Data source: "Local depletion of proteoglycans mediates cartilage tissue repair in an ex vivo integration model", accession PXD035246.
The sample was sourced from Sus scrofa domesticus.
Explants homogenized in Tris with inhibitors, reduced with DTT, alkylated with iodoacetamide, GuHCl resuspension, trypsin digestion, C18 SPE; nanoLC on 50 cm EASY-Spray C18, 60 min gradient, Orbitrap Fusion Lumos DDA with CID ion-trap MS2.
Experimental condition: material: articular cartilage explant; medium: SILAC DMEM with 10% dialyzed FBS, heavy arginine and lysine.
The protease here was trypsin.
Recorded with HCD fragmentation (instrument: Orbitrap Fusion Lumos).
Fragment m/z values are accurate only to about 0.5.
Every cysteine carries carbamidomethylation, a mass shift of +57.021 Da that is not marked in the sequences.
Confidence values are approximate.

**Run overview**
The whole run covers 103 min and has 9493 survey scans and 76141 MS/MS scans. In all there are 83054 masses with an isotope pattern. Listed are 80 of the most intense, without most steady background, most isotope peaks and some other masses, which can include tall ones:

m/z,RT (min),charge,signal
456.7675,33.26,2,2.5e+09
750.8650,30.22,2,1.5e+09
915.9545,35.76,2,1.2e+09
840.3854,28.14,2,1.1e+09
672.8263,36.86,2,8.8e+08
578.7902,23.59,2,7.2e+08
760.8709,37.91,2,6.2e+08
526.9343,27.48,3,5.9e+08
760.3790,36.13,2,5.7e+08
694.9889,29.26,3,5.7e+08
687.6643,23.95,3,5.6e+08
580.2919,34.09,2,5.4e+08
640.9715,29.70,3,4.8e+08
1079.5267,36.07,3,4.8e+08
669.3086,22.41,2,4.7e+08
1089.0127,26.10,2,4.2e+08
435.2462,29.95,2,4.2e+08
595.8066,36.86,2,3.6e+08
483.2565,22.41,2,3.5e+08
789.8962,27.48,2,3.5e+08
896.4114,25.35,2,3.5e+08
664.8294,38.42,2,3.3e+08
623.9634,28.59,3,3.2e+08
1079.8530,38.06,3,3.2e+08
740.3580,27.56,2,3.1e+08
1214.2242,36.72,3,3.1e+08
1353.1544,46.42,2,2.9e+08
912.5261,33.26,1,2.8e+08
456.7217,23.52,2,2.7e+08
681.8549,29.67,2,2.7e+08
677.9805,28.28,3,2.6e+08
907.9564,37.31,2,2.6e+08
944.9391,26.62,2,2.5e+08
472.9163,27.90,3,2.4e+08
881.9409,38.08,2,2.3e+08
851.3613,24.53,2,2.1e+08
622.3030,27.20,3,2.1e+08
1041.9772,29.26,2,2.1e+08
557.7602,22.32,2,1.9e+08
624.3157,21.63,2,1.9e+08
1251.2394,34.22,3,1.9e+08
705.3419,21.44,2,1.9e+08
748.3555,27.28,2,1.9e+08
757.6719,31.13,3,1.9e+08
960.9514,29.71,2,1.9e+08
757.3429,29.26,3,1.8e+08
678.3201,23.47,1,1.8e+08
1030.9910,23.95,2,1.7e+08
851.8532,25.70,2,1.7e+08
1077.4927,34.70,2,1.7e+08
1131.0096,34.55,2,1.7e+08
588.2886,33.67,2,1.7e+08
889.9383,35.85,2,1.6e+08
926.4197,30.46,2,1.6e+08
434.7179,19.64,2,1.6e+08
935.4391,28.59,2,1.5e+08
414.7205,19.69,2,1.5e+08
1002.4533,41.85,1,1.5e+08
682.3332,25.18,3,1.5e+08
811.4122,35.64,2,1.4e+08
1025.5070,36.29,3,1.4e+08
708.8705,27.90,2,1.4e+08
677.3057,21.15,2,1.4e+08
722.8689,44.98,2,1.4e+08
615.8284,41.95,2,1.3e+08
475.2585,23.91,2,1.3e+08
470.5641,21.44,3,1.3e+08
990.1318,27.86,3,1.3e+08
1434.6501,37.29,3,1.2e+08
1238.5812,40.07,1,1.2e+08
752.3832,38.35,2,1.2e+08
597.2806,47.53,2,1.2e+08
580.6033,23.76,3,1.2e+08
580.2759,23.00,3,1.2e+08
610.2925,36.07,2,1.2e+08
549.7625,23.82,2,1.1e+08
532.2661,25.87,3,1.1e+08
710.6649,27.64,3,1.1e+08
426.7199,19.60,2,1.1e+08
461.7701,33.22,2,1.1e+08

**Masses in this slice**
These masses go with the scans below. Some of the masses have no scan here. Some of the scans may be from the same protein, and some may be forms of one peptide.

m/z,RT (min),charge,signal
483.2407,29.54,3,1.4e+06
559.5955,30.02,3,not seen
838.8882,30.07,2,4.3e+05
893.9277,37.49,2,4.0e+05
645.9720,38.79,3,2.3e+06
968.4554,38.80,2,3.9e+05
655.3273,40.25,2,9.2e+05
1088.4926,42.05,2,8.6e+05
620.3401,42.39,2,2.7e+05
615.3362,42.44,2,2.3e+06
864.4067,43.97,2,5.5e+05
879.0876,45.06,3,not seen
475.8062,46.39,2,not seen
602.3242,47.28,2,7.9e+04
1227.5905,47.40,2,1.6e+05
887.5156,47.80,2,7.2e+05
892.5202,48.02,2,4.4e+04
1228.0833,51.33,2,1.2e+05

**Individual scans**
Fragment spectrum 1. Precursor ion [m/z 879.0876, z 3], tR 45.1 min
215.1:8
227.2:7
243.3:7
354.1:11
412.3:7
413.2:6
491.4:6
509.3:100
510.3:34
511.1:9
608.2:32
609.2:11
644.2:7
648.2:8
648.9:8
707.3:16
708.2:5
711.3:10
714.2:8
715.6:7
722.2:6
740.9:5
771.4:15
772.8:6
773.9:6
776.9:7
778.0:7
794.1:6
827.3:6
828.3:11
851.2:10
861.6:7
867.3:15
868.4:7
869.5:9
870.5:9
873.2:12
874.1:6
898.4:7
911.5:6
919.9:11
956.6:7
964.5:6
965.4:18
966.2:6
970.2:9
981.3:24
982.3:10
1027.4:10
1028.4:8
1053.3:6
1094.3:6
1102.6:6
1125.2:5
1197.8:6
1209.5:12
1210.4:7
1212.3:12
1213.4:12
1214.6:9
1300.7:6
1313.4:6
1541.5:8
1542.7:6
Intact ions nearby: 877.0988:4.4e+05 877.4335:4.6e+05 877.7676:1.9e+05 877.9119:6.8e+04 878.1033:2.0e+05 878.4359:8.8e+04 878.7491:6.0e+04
Hits:
1. IESSSSHVAEGQTLDLNCVVPGQAH, 99%
Fragment assignments: 215.1 is a2; 354.1 is y7(2+); 509.3 is y5; 510.3 is y5 isotope; 608.2 is y6; 609.2 is y6 isotope; 648.2 is b13-18(2+); 707.3 is y7; 708.2 is y7 isotope; 711.3 is y20(3+); 714.2 is b14(2+); 771.4 is b15(2+); 827.3 is b8; 828.3 is b16(2+); 867.3 is y8; 868.4 is y8 isotope; 869.5 is y16(2+); 873.2 is p-18(3+); 898.4 is b9; 965.4 is b18(2+); 981.3 is y9; 982.3 is y9 isotope; 1027.4 is b10; 1028.4 is b10 isotope; 1094.3 is y10; 1209.5 is y11; 1210.4 is y11 isotope; 1212.3 is b12; 1313.4 is b13; 1541.5 is b15; 1542.7 is b15 isotope

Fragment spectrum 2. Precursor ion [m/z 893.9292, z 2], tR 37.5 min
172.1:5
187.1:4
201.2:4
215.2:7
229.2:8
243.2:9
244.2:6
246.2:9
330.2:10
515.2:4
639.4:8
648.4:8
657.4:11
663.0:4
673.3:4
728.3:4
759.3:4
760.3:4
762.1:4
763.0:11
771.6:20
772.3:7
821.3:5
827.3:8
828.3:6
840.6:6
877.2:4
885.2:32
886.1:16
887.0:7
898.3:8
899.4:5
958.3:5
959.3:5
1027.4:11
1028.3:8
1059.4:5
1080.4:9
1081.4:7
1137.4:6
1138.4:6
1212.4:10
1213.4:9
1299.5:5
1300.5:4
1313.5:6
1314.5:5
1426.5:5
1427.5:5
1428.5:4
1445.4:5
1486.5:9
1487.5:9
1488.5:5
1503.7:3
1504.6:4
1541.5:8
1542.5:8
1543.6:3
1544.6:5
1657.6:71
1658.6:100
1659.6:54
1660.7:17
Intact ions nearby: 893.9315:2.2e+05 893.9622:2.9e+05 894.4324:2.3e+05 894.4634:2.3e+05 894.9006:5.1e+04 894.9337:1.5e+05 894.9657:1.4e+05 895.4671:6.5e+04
Relative to scan 1, the neutral mass is about 848.40 Da lighter. Shared peaks include that scan's b8, b9, b10, b12, b13, b15 and b15(2+). Shifted by that mass: scan 1's y10 to 246.2 (y2 here).
Hits:
1. IESSSSHVAEGQTLDLN, 99%
Fragment assignments: 215.2 is a2; 229.2 is y2-17; 243.2 is b2; 246.2 is y2; 330.2 is b3; 648.4 is b13-18(2+); 657.4 is b13(2+); 728.3 is b7; 760.3 is y7; 771.6 is b15(2+); 827.3 is b8; 885.2 is p-18(2+); 898.3 is b9; 899.4 is b9 isotope; 1027.4 is b10; 1028.3 is b10 isotope; 1059.4 is y10; 1212.4 is b12; 1213.4 is b12 isotope; 1313.5 is b13; 1314.5 is b13 isotope; 1426.5 is b14; 1427.5 is b14 isotope; 1541.5 is b15; 1542.5 is b15 isotope; 1544.6 is y15

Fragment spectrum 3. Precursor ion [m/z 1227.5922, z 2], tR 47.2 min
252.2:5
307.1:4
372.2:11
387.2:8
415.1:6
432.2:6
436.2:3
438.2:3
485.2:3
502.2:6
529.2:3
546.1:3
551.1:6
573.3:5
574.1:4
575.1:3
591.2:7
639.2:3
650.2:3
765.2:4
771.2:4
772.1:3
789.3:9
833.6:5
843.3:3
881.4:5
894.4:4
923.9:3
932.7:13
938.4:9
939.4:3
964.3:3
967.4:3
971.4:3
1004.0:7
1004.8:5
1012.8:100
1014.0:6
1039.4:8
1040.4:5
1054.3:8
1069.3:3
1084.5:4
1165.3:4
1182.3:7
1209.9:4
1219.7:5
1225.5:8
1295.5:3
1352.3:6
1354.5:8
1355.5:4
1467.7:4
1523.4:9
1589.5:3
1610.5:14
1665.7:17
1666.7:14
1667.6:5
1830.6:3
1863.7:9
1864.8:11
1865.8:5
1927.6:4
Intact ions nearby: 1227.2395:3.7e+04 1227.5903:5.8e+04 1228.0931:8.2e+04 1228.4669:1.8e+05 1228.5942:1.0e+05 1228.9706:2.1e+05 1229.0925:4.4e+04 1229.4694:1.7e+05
Hits:
1. CSATGNPTPTLEWTGGPGGQLPQK, 90%
Fragment assignments: 372.2 is y3; 485.2 is y4; 591.2 is b6; 771.2 is b8-18; 789.3 is b8; 881.4 is y9; 932.7 is y18(2+); 938.4 is y10; 939.4 is y10 isotope; 1039.4 is y11; 1040.4 is y11 isotope; 1225.5 is y12; 1354.5 is y13; 1355.5 is y13 isotope; 1467.7 is y14; 1665.7 is y16; 1666.7 is y16 isotope; 1863.7 is y18; 1864.8 is y18 isotope

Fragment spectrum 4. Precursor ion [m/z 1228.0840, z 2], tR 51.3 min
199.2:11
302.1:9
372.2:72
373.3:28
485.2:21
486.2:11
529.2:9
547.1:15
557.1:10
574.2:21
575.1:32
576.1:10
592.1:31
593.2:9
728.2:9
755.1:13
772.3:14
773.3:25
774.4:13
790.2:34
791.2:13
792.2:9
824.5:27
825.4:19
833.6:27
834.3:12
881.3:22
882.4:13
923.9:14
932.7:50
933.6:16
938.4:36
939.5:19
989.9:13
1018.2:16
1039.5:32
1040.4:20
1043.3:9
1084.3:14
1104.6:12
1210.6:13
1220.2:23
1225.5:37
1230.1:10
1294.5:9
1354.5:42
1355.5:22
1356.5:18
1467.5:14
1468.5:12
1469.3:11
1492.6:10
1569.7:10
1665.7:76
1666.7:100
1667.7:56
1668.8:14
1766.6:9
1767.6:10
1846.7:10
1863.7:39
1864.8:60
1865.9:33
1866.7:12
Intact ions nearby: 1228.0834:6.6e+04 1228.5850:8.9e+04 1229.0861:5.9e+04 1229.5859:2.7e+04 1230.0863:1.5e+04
Relative to scan 3, the neutral mass is about 0.98 Da heavier. Recurring here: that scan's y10, y11, y12, y13, y14, y16, y18 and y18(2+).
Hits:
1. CSATGN(+0.98)PTPTLEWTGGPGGQLPQK, 90%
Fragment assignments: 372.2 is y3; 485.2 is y4; 574.2 is b6-18; 575.1 is b6-17; 576.1 is b6-17 isotope; 592.1 is b6; 593.2 is b6 isotope; 772.3 is b8-18; 773.3 is b8-17; 774.4 is b8-17 isotope; 790.2 is b8; 791.2 is b8 isotope; 824.5 is y8 or y16-18(2+); 833.6 is y16(2+); 881.3 is y9; 882.4 is y9 isotope; 932.7 is y18(2+); 938.4 is y10; 939.5 is y10 isotope; 989.9 is y19(2+); 1039.5 is y11; 1040.4 is y11 isotope; 1084.3 is b11-17; 1104.6 is y22(2+); 1225.5 is y12; 1354.5 is y13; 1355.5 is y13 isotope; 1467.5 is y14; 1468.5 is y14 isotope; 1665.7 is y16; 1766.6 is y17; 1846.7 is y18-17; 1863.7 is y18

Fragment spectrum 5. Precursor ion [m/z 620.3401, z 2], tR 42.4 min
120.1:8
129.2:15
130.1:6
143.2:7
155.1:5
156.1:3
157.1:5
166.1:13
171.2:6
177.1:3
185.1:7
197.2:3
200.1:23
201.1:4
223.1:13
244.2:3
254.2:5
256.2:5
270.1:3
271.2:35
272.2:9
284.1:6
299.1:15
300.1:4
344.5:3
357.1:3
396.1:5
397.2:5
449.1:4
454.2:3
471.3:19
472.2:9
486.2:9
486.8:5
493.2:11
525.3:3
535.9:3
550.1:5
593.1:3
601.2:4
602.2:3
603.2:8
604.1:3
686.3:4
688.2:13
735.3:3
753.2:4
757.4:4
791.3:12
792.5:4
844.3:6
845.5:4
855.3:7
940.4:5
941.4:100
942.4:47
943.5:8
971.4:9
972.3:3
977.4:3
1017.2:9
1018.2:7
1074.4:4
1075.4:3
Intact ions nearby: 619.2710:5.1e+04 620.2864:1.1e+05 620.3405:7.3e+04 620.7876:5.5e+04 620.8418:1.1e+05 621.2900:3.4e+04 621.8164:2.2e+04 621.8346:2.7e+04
Hits:
1. AAGVPSATITWR(+10.01), 99%
Fragment assignments: 143.2 is b2; 185.1 is y1; 200.1 is b3; 271.2 is a4; 299.1 is b4; 396.1 is b5; 454.2 is y3-18; 471.3 is y8(2+); 686.3 is y5; 757.4 is y6; 844.3 is y7; 845.5 is y7 isotope; 941.4 is y8; 942.4 is y8 isotope

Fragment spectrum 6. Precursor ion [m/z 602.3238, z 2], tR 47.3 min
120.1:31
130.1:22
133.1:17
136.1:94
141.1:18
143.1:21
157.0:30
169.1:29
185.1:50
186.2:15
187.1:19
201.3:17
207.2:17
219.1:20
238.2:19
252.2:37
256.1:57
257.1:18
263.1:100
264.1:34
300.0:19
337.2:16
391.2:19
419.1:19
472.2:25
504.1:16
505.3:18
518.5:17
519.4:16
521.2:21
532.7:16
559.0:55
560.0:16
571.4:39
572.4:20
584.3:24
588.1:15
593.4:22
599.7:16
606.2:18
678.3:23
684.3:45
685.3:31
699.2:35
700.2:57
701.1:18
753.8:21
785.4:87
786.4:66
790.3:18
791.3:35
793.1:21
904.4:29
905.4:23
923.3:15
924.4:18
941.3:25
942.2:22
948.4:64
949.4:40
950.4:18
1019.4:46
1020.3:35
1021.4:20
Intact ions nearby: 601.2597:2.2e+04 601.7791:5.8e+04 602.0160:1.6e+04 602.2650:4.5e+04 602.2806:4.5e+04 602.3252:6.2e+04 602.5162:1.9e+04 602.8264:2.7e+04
Hits:
1. SPAYTLVWTR(+10.01), 99%
Fragment assignments: 136.1 is immonium Y; 157.0 is a2; 185.1 is y1; 256.1 is b3; 419.1 is b4; 472.2 is y3; 559.0 is y9(2+); 571.4 is y4; 593.4 is p-18(2+); 684.3 is y5; 785.4 is y6; 948.4 is y7; 949.4 is y7 isotope; 1019.4 is y8 or b9

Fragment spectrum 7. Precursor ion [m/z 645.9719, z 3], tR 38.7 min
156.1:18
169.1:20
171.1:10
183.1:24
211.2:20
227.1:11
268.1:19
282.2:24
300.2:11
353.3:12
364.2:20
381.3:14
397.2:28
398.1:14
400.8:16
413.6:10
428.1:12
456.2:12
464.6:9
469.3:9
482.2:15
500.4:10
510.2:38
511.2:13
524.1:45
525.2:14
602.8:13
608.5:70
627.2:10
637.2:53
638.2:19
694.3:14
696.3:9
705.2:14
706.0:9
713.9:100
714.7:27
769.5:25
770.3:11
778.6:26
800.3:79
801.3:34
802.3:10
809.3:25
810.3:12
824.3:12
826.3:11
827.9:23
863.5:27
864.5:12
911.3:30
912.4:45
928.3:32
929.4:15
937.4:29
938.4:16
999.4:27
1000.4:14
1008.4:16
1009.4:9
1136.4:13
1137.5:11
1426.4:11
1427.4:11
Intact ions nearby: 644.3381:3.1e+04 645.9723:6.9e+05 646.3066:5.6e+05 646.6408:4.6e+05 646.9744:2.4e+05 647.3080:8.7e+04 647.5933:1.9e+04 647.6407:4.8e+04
Hits:
1. LPAVEPSDQAQYLCHAH, 99%
Fragment assignments: 156.1 is y1; 183.1 is a2; 211.2 is b2; 227.1 is y2; 282.2 is b3; 364.2 is y3; 381.3 is b4; 400.8 is y6(2+); 469.3 is b9(2+); 482.2 is a5; 500.4 is y8(2+); 510.2 is b5; 511.2 is b5 isotope; 524.1 is y4; 525.2 is y4 isotope; 608.5 is y16(3+); 637.2 is y5; 638.2 is y5 isotope; 694.3 is b7; 713.9 is y12(2+); 769.5 is y13-18(2+); 778.6 is y13(2+); 800.3 is y6; 801.3 is y6 isotope; 809.3 is b8; 810.3 is b8 isotope; 827.9 is y14(2+); 863.5 is y15(2+); 912.4 is y16(2+); 928.3 is y7; 929.4 is y7 isotope; 937.4 is b9; 938.4 is b9 isotope; 999.4 is y8; 1000.4 is y8 isotope; 1008.4 is b10; 1009.4 is b10 isotope; 1136.4 is b11; 1137.5 is b11 isotope; 1426.4 is y12; 1427.4 is y12 isotope

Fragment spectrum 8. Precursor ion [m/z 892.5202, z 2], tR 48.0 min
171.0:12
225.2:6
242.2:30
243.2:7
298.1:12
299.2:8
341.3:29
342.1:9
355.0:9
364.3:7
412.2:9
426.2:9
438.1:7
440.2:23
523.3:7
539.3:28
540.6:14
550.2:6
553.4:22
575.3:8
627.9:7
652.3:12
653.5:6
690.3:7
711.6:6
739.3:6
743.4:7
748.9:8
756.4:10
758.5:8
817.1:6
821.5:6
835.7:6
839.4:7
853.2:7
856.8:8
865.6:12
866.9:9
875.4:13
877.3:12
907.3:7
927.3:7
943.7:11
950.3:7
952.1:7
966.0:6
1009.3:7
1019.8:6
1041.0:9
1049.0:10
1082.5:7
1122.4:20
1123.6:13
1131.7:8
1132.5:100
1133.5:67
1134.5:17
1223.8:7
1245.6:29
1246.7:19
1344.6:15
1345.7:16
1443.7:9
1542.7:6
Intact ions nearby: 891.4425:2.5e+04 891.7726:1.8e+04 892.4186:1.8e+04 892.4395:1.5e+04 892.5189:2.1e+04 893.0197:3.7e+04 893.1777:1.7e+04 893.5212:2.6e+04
Hits:
1. IQVVVLPASGASSPPPVR(+10.01), 99%
Fragment assignments: 225.2 is b2-17; 242.2 is b2; 341.3 is b3; 364.3 is y3-17; 412.2 is a4; 440.2 is b4; 539.3 is b5; 575.3 is y5; 652.3 is b6; 877.3 is y9; 907.3 is b9; 1122.4 is b12; 1132.5 is y12; 1133.5 is y12 isotope; 1245.6 is y13; 1246.7 is y13 isotope; 1344.6 is y14; 1345.7 is y14 isotope; 1443.7 is y15; 1542.7 is y16

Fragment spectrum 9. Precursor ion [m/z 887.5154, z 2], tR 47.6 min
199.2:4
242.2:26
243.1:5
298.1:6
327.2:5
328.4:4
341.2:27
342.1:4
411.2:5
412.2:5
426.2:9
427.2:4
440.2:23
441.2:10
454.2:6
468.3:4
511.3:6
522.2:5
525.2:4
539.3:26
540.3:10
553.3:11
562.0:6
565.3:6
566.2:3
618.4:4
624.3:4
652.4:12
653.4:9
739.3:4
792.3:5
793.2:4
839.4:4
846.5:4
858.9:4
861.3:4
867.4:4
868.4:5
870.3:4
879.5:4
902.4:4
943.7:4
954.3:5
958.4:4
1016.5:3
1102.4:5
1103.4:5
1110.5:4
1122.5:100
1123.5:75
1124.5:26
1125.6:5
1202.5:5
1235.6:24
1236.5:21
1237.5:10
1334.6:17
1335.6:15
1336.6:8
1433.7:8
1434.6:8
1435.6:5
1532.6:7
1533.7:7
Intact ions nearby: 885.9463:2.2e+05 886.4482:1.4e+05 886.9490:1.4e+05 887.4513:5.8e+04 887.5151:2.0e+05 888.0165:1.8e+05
Against scan 8, this peptide measures about 10.01 Da lighter. The peaks in common include that scan's b2, b3, b4 and b5. Shifted by that mass: scan 8's y5 to 565.3, y9 to 867.4, y12 to 1122.5, y13 to 1235.6, y14 to 1334.6.
Hits:
1. IQVVVLPASGASSPPPVR, 99%
Fragment assignments: 242.2 is b2; 341.2 is b3; 412.2 is a4; 440.2 is b4; 468.3 is y4; 511.3 is a5; 522.2 is b5-17; 539.3 is b5; 540.3 is b5 isotope; 565.3 is y5; 618.4 is y13(2+); 624.3 is a6; 652.4 is b6 or y6; 739.3 is y7; 867.4 is y9; 954.3 is y10; 1122.5 is y12; 1123.5 is y12 isotope; 1235.6 is y13; 1236.5 is y13 isotope; 1334.6 is y14; 1335.6 is y14 isotope; 1433.7 is y15; 1434.6 is y15 isotope

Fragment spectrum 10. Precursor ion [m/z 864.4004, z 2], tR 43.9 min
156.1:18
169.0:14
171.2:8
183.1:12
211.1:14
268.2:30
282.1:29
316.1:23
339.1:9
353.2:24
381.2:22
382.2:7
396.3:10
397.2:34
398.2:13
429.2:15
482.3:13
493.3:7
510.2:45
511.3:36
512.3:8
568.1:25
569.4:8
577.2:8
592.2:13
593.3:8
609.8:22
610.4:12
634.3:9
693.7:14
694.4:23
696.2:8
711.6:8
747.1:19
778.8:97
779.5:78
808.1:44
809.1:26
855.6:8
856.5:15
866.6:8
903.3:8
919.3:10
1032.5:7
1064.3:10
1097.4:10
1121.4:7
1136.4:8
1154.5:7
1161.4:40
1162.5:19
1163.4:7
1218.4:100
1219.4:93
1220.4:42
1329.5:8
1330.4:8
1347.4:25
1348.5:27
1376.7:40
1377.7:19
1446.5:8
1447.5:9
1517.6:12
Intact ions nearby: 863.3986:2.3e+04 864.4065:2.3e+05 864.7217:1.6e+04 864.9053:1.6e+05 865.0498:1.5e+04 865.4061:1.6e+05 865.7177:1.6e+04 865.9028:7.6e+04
Against scan 7, the neutral mass is about 208.11 Da lighter. The peaks in common include scan 7's b2, b3, b4, b5, b7, b11 and y1. Moved by the same mass, divided by the ion's charge: scan 7's y4 to 316.1 (y2 here), y5 to 429.2 (y3 here), y6 to 592.2 (y4 here), y12 to 1218.4 (y10 here), y12(2+) to 609.8 (y10(2+) here).
Hits:
1. LPAVEPSDQAQYLCH, 90%
Fragment assignments: 156.1 is y1; 183.1 is a2; 211.1 is b2; 282.1 is b3; 316.1 is y2; 353.2 is a4; 381.2 is b4; 382.2 is b4 isotope; 429.2 is y3; 493.3 is b5-17; 510.2 is b5; 592.2 is y4; 609.8 is y10(2+); 694.4 is b7; 808.1 is y14(2+); 919.3 is y7; 1121.4 is y9; 1136.4 is b11; 1218.4 is y10; 1219.4 is y10 isotope; 1329.5 is y11-18; 1330.4 is y11-17; 1347.4 is y11; 1446.5 is y12; 1517.6 is y13

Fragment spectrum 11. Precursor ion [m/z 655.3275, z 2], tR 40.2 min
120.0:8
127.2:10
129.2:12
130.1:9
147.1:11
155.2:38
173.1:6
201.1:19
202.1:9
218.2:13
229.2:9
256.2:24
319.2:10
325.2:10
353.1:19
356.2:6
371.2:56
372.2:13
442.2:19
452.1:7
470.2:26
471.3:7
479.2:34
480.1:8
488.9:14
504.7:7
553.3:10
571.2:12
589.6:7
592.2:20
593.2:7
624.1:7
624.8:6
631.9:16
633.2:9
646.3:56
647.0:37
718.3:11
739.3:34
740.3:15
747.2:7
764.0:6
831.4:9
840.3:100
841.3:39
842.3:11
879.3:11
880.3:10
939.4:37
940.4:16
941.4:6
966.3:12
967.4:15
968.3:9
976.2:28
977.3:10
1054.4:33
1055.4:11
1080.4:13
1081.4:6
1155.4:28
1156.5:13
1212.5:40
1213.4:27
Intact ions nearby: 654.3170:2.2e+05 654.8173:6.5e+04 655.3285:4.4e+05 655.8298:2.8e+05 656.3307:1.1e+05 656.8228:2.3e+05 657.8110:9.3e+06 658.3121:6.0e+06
Hits:
1. PGTDVTFICTAK, 99%
Fragment assignments: 120.0 is immonium F; 127.2 is a2; 147.1 is y1; 155.2 is b2; 201.1 is y2-17; 218.2 is y2; 256.2 is b3; 319.2 is y3; 353.1 is b4-18; 371.2 is b4; 372.2 is b4 isotope; 442.2 is a5; 452.1 is b5-18; 470.2 is b5; 471.3 is b5 isotope; 479.2 is y4; 480.1 is y4 isotope; 553.3 is b6-18; 571.2 is b6; 592.2 is y5; 593.2 is y5 isotope; 646.3 is p-18(2+); 718.3 is b7; 739.3 is y6; 740.3 is y6 isotope; 831.4 is b8; 840.3 is y7; 841.3 is y7 isotope; 939.4 is y8; 940.4 is y8 isotope; 1054.4 is y9; 1055.4 is y9 isotope; 1155.4 is y10; 1156.5 is y10 isotope; 1212.5 is y11; 1213.4 is y11 isotope

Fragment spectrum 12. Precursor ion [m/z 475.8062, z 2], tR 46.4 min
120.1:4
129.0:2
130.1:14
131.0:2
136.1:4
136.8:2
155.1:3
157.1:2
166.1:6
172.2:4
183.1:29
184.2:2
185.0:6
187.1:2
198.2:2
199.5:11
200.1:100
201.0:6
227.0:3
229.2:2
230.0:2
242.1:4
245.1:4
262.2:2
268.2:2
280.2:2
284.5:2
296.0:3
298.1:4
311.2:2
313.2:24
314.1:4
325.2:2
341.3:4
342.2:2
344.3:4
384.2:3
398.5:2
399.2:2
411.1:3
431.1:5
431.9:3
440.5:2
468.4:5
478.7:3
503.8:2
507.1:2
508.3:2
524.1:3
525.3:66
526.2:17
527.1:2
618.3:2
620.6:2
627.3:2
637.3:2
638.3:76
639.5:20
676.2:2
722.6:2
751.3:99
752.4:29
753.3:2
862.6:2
Hits:
1. AQILGGILR(+10.01), 99%
Fragment assignments: 172.2 is a2; 183.1 is b2-17; 185.0 is y1; 200.1 is b2; 280.2 is y2-18; 296.0 is b3-17; 298.1 is y2; 313.2 is b3; 468.4 is y4; 508.3 is y5-17; 525.3 is y5; 526.2 is y5 isotope; 638.3 is y6; 639.5 is y6 isotope; 751.3 is y7; 752.4 is y7 isotope; 862.6 is y8-17

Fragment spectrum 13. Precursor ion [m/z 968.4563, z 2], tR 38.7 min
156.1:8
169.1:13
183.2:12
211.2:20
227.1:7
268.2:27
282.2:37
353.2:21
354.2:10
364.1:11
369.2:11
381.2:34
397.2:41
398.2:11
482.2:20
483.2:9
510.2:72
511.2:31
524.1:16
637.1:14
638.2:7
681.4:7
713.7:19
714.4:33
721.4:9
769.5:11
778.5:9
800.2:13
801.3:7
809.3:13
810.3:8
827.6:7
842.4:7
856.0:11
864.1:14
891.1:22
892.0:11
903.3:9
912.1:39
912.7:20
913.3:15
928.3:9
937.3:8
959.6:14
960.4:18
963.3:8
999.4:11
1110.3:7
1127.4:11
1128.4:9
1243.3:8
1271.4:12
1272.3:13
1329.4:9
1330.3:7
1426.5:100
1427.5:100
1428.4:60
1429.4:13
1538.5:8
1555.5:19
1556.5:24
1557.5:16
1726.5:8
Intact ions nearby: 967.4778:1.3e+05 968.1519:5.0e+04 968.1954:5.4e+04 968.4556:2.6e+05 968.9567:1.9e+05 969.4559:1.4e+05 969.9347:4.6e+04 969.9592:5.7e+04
The same neutral mass as scan 7, at another charge and at about the same time. Shared peaks include that scan's y5, y6, y7, y8, y12, y12(2+), y13(2+) and y16(2+).
Hits:
1. LPAVEPSDQAQYLCHAH, 99%
Fragment assignments: 156.1 is y1; 183.2 is a2; 211.2 is b2; 227.1 is y2; 282.2 is b3; 353.2 is a4; 364.1 is y3; 381.2 is b4; 482.2 is a5; 510.2 is b5; 511.2 is b5 isotope; 524.1 is y4; 637.1 is y5; 638.2 is y5 isotope; 713.7 is y12(2+); 769.5 is y13-18(2+); 778.5 is y13(2+); 800.2 is y6; 801.3 is y6 isotope; 809.3 is b8; 810.3 is b8 isotope; 891.1 is b16(2+); 912.1 is y16(2+); 928.3 is y7; 937.3 is b9; 959.6 is p-18(2+); 999.4 is y8; 1110.3 is y9-17; 1127.4 is y9; 1128.4 is y9 isotope; 1329.4 is y11; 1330.3 is y11 isotope; 1426.5 is y12; 1427.5 is y12 isotope; 1538.5 is y13-17; 1555.5 is y13

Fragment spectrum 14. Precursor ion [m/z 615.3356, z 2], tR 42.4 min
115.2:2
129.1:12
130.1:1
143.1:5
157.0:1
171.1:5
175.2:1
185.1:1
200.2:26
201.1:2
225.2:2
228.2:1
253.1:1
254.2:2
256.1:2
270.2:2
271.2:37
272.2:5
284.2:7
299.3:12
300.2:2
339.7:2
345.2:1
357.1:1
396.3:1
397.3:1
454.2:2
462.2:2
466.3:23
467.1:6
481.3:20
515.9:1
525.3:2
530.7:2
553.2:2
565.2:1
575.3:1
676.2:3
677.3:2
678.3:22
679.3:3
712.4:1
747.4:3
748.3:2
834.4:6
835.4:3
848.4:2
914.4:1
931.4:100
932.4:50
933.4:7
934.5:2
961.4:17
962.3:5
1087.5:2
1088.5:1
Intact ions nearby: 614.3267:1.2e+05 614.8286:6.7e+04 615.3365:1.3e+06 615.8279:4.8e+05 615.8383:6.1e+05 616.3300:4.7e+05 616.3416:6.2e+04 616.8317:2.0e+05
Relative to scan 5, this peptide measures about 10.01 Da lighter. Recurring here: that scan's b2, b3 and b4. Moved by the same mass, divided by the ion's charge: scan 5's y5 to 676.2, y6 to 747.4, y7 to 834.4, y8 to 931.4, y8(2+) to 466.3.
Hits:
1. AAGVPSATITWR, 99%
Fragment assignments: 115.2 is a2; 143.1 is b2; 200.2 is b3; 271.2 is a4; 299.3 is b4; 466.3 is y8(2+); 676.2 is y5; 747.4 is y6; 748.3 is y6 isotope; 834.4 is y7; 835.4 is y7 isotope; 931.4 is y8; 932.4 is y8 isotope; 1087.5 is y10; 1088.5 is y10 isotope

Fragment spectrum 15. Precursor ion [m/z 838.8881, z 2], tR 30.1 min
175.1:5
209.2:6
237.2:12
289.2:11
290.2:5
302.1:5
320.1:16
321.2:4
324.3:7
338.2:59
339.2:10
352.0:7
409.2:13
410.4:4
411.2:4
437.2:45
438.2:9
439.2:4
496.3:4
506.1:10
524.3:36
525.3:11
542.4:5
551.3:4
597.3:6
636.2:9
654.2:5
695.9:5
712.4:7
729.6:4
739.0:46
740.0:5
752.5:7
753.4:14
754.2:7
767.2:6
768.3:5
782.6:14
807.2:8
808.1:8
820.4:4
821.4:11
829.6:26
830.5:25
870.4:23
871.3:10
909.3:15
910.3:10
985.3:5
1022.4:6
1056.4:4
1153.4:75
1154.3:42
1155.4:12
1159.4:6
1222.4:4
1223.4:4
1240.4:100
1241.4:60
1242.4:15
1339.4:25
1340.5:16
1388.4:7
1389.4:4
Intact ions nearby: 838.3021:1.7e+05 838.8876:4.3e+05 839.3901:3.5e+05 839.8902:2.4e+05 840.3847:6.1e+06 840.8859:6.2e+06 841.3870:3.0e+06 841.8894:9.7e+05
Hits:
1. LSHVSPADSGEYVCR, 99%
Fragment assignments: 175.1 is y1; 320.1 is b3-18; 338.2 is b3; 409.2 is a4; 437.2 is b4; 438.2 is b4 isotope; 496.3 is a5; 506.1 is b5-18; 524.3 is b5; 525.3 is b5 isotope; 597.3 is y4; 739.0 is y13(2+); 782.6 is y14(2+); 807.2 is b8; 829.6 is p-18(2+); 870.4 is y7; 871.3 is y7 isotope; 985.3 is y8; 1056.4 is y9; 1153.4 is y10; 1154.3 is y10 isotope; 1222.4 is y11-18; 1223.4 is y11-17; 1240.4 is y11; 1241.4 is y11 isotope; 1339.4 is y12; 1340.5 is y12 isotope

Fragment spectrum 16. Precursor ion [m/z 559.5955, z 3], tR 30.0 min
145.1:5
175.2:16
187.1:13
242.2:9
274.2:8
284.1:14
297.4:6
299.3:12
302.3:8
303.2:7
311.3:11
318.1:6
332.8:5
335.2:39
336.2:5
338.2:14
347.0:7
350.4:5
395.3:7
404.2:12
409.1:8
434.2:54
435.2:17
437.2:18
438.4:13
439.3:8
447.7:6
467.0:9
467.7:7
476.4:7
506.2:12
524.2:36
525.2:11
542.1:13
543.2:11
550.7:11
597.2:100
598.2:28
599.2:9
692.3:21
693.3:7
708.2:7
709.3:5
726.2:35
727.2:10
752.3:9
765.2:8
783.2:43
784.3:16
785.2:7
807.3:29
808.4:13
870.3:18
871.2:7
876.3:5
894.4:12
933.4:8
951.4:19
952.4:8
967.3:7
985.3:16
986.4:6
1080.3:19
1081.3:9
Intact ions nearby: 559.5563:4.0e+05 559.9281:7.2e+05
Same neutral mass as scan 15, in a different charge state and at about the same time. Recurring here: scan 15's b3, b4, b5, b8, y1, y4, y7 and y8.
Hits:
1. LSHVSPADSGEYVCR, 99%
Fragment assignments: 175.2 is y1; 299.3 is y4(2+); 311.3 is b6(2+); 318.1 is y2-17; 335.2 is y2; 338.2 is b3; 395.3 is b8-18(2+); 404.2 is b8(2+); 434.2 is y3; 435.2 is y3 isotope; 437.2 is b4; 447.7 is b9(2+); 476.4 is b10(2+); 506.2 is b5-18; 524.2 is b5; 525.2 is b5 isotope; 597.2 is y4; 598.2 is y4 isotope; 692.3 is b7; 693.3 is b7 isotope; 708.2 is y5-18; 726.2 is y5; 727.2 is y5 isotope; 765.2 is y6-18; 783.2 is y6; 784.3 is y6 isotope; 807.3 is b8; 808.4 is b8 isotope; 870.3 is y7; 871.2 is y7 isotope; 876.3 is b9-18; 894.4 is b9; 933.4 is b10-18; 951.4 is b10; 952.4 is b10 isotope; 967.3 is y8-18; 985.3 is y8; 986.4 is y8 isotope; 1080.3 is b11; 1081.3 is b11 isotope

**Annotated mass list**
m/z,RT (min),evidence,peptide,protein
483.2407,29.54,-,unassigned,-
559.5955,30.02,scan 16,LSHVSPADSGEYVCR,Basement membrane-specific heparan sulfate proteoglycan core protein (A0A481BCW8)
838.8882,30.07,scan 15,LSHVSPADSGEYVCR,Basement membrane-specific heparan sulfate proteoglycan core protein (A0A481BCW8)
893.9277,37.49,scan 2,IESSSSHVAEGQTLDLN,Basement membrane-specific heparan sulfate proteoglycan core protein (A0A481BCW8)
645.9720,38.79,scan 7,LPAVEPSDQAQYLCHAH,Basement membrane-specific heparan sulfate proteoglycan core protein (A0A481BCW8)
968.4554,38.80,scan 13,LPAVEPSDQAQYLCHAH,Basement membrane-specific heparan sulfate proteoglycan core protein (A0A481BCW8)
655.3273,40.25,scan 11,PGTDVTFICTAK,Basement membrane-specific heparan sulfate proteoglycan core protein (A0A481BCW8)
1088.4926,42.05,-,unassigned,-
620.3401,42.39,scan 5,AAGVPSATITWR(+10.01),Basement membrane-specific heparan sulfate proteoglycan core protein (A0A481BCW8)
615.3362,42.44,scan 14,AAGVPSATITWR,Basement membrane-specific heparan sulfate proteoglycan core protein (A0A481BCW8)
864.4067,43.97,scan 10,LPAVEPSDQAQYLCH,Basement membrane-specific heparan sulfate proteoglycan core protein (A0A481BCW8)
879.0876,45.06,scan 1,IESSSSHVAEGQTLDLNCVVPGQAH,Basement membrane-specific heparan sulfate proteoglycan core protein (A0A481BCW8)
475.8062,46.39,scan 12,AQILGGILR(+10.01),Basement membrane-specific heparan sulfate proteoglycan core protein (A0A481BCW8)
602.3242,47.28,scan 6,SPAYTLVWTR(+10.01),Basement membrane-specific heparan sulfate proteoglycan core protein (A0A481BCW8)
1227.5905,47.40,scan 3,CSATGNPTPTLEWTGGPGGQLPQK,Basement membrane-specific heparan sulfate proteoglycan core protein (A0A481BCW8)
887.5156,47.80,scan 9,IQVVVLPASGASSPPPVR,Basement membrane-specific heparan sulfate proteoglycan core protein (A0A481BCW8)
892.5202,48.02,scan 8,IQVVVLPASGASSPPPVR(+10.01),Basement membrane-specific heparan sulfate proteoglycan core protein (A0A481BCW8)
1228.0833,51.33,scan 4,CSATGN(+0.98)PTPTLEWTGGPGGQLPQK,Basement membrane-specific heparan sulfate proteoglycan core protein (A0A481BCW8)

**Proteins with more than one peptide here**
- Scans 1, 2, 3, 4, 5, 6, 7, 8, 9, 10, 11, 12, 13, 14, 15 and 16: 11 peptides of Basement membrane-specific heparan sulfate proteoglycan core protein (A0A481BCW8). These scans cover residues 1789-1800, 1803-1812, 1891-1940, 1983-1994, 2042-2059, 2109-2123 and 2165-2189 of its 4403 residues.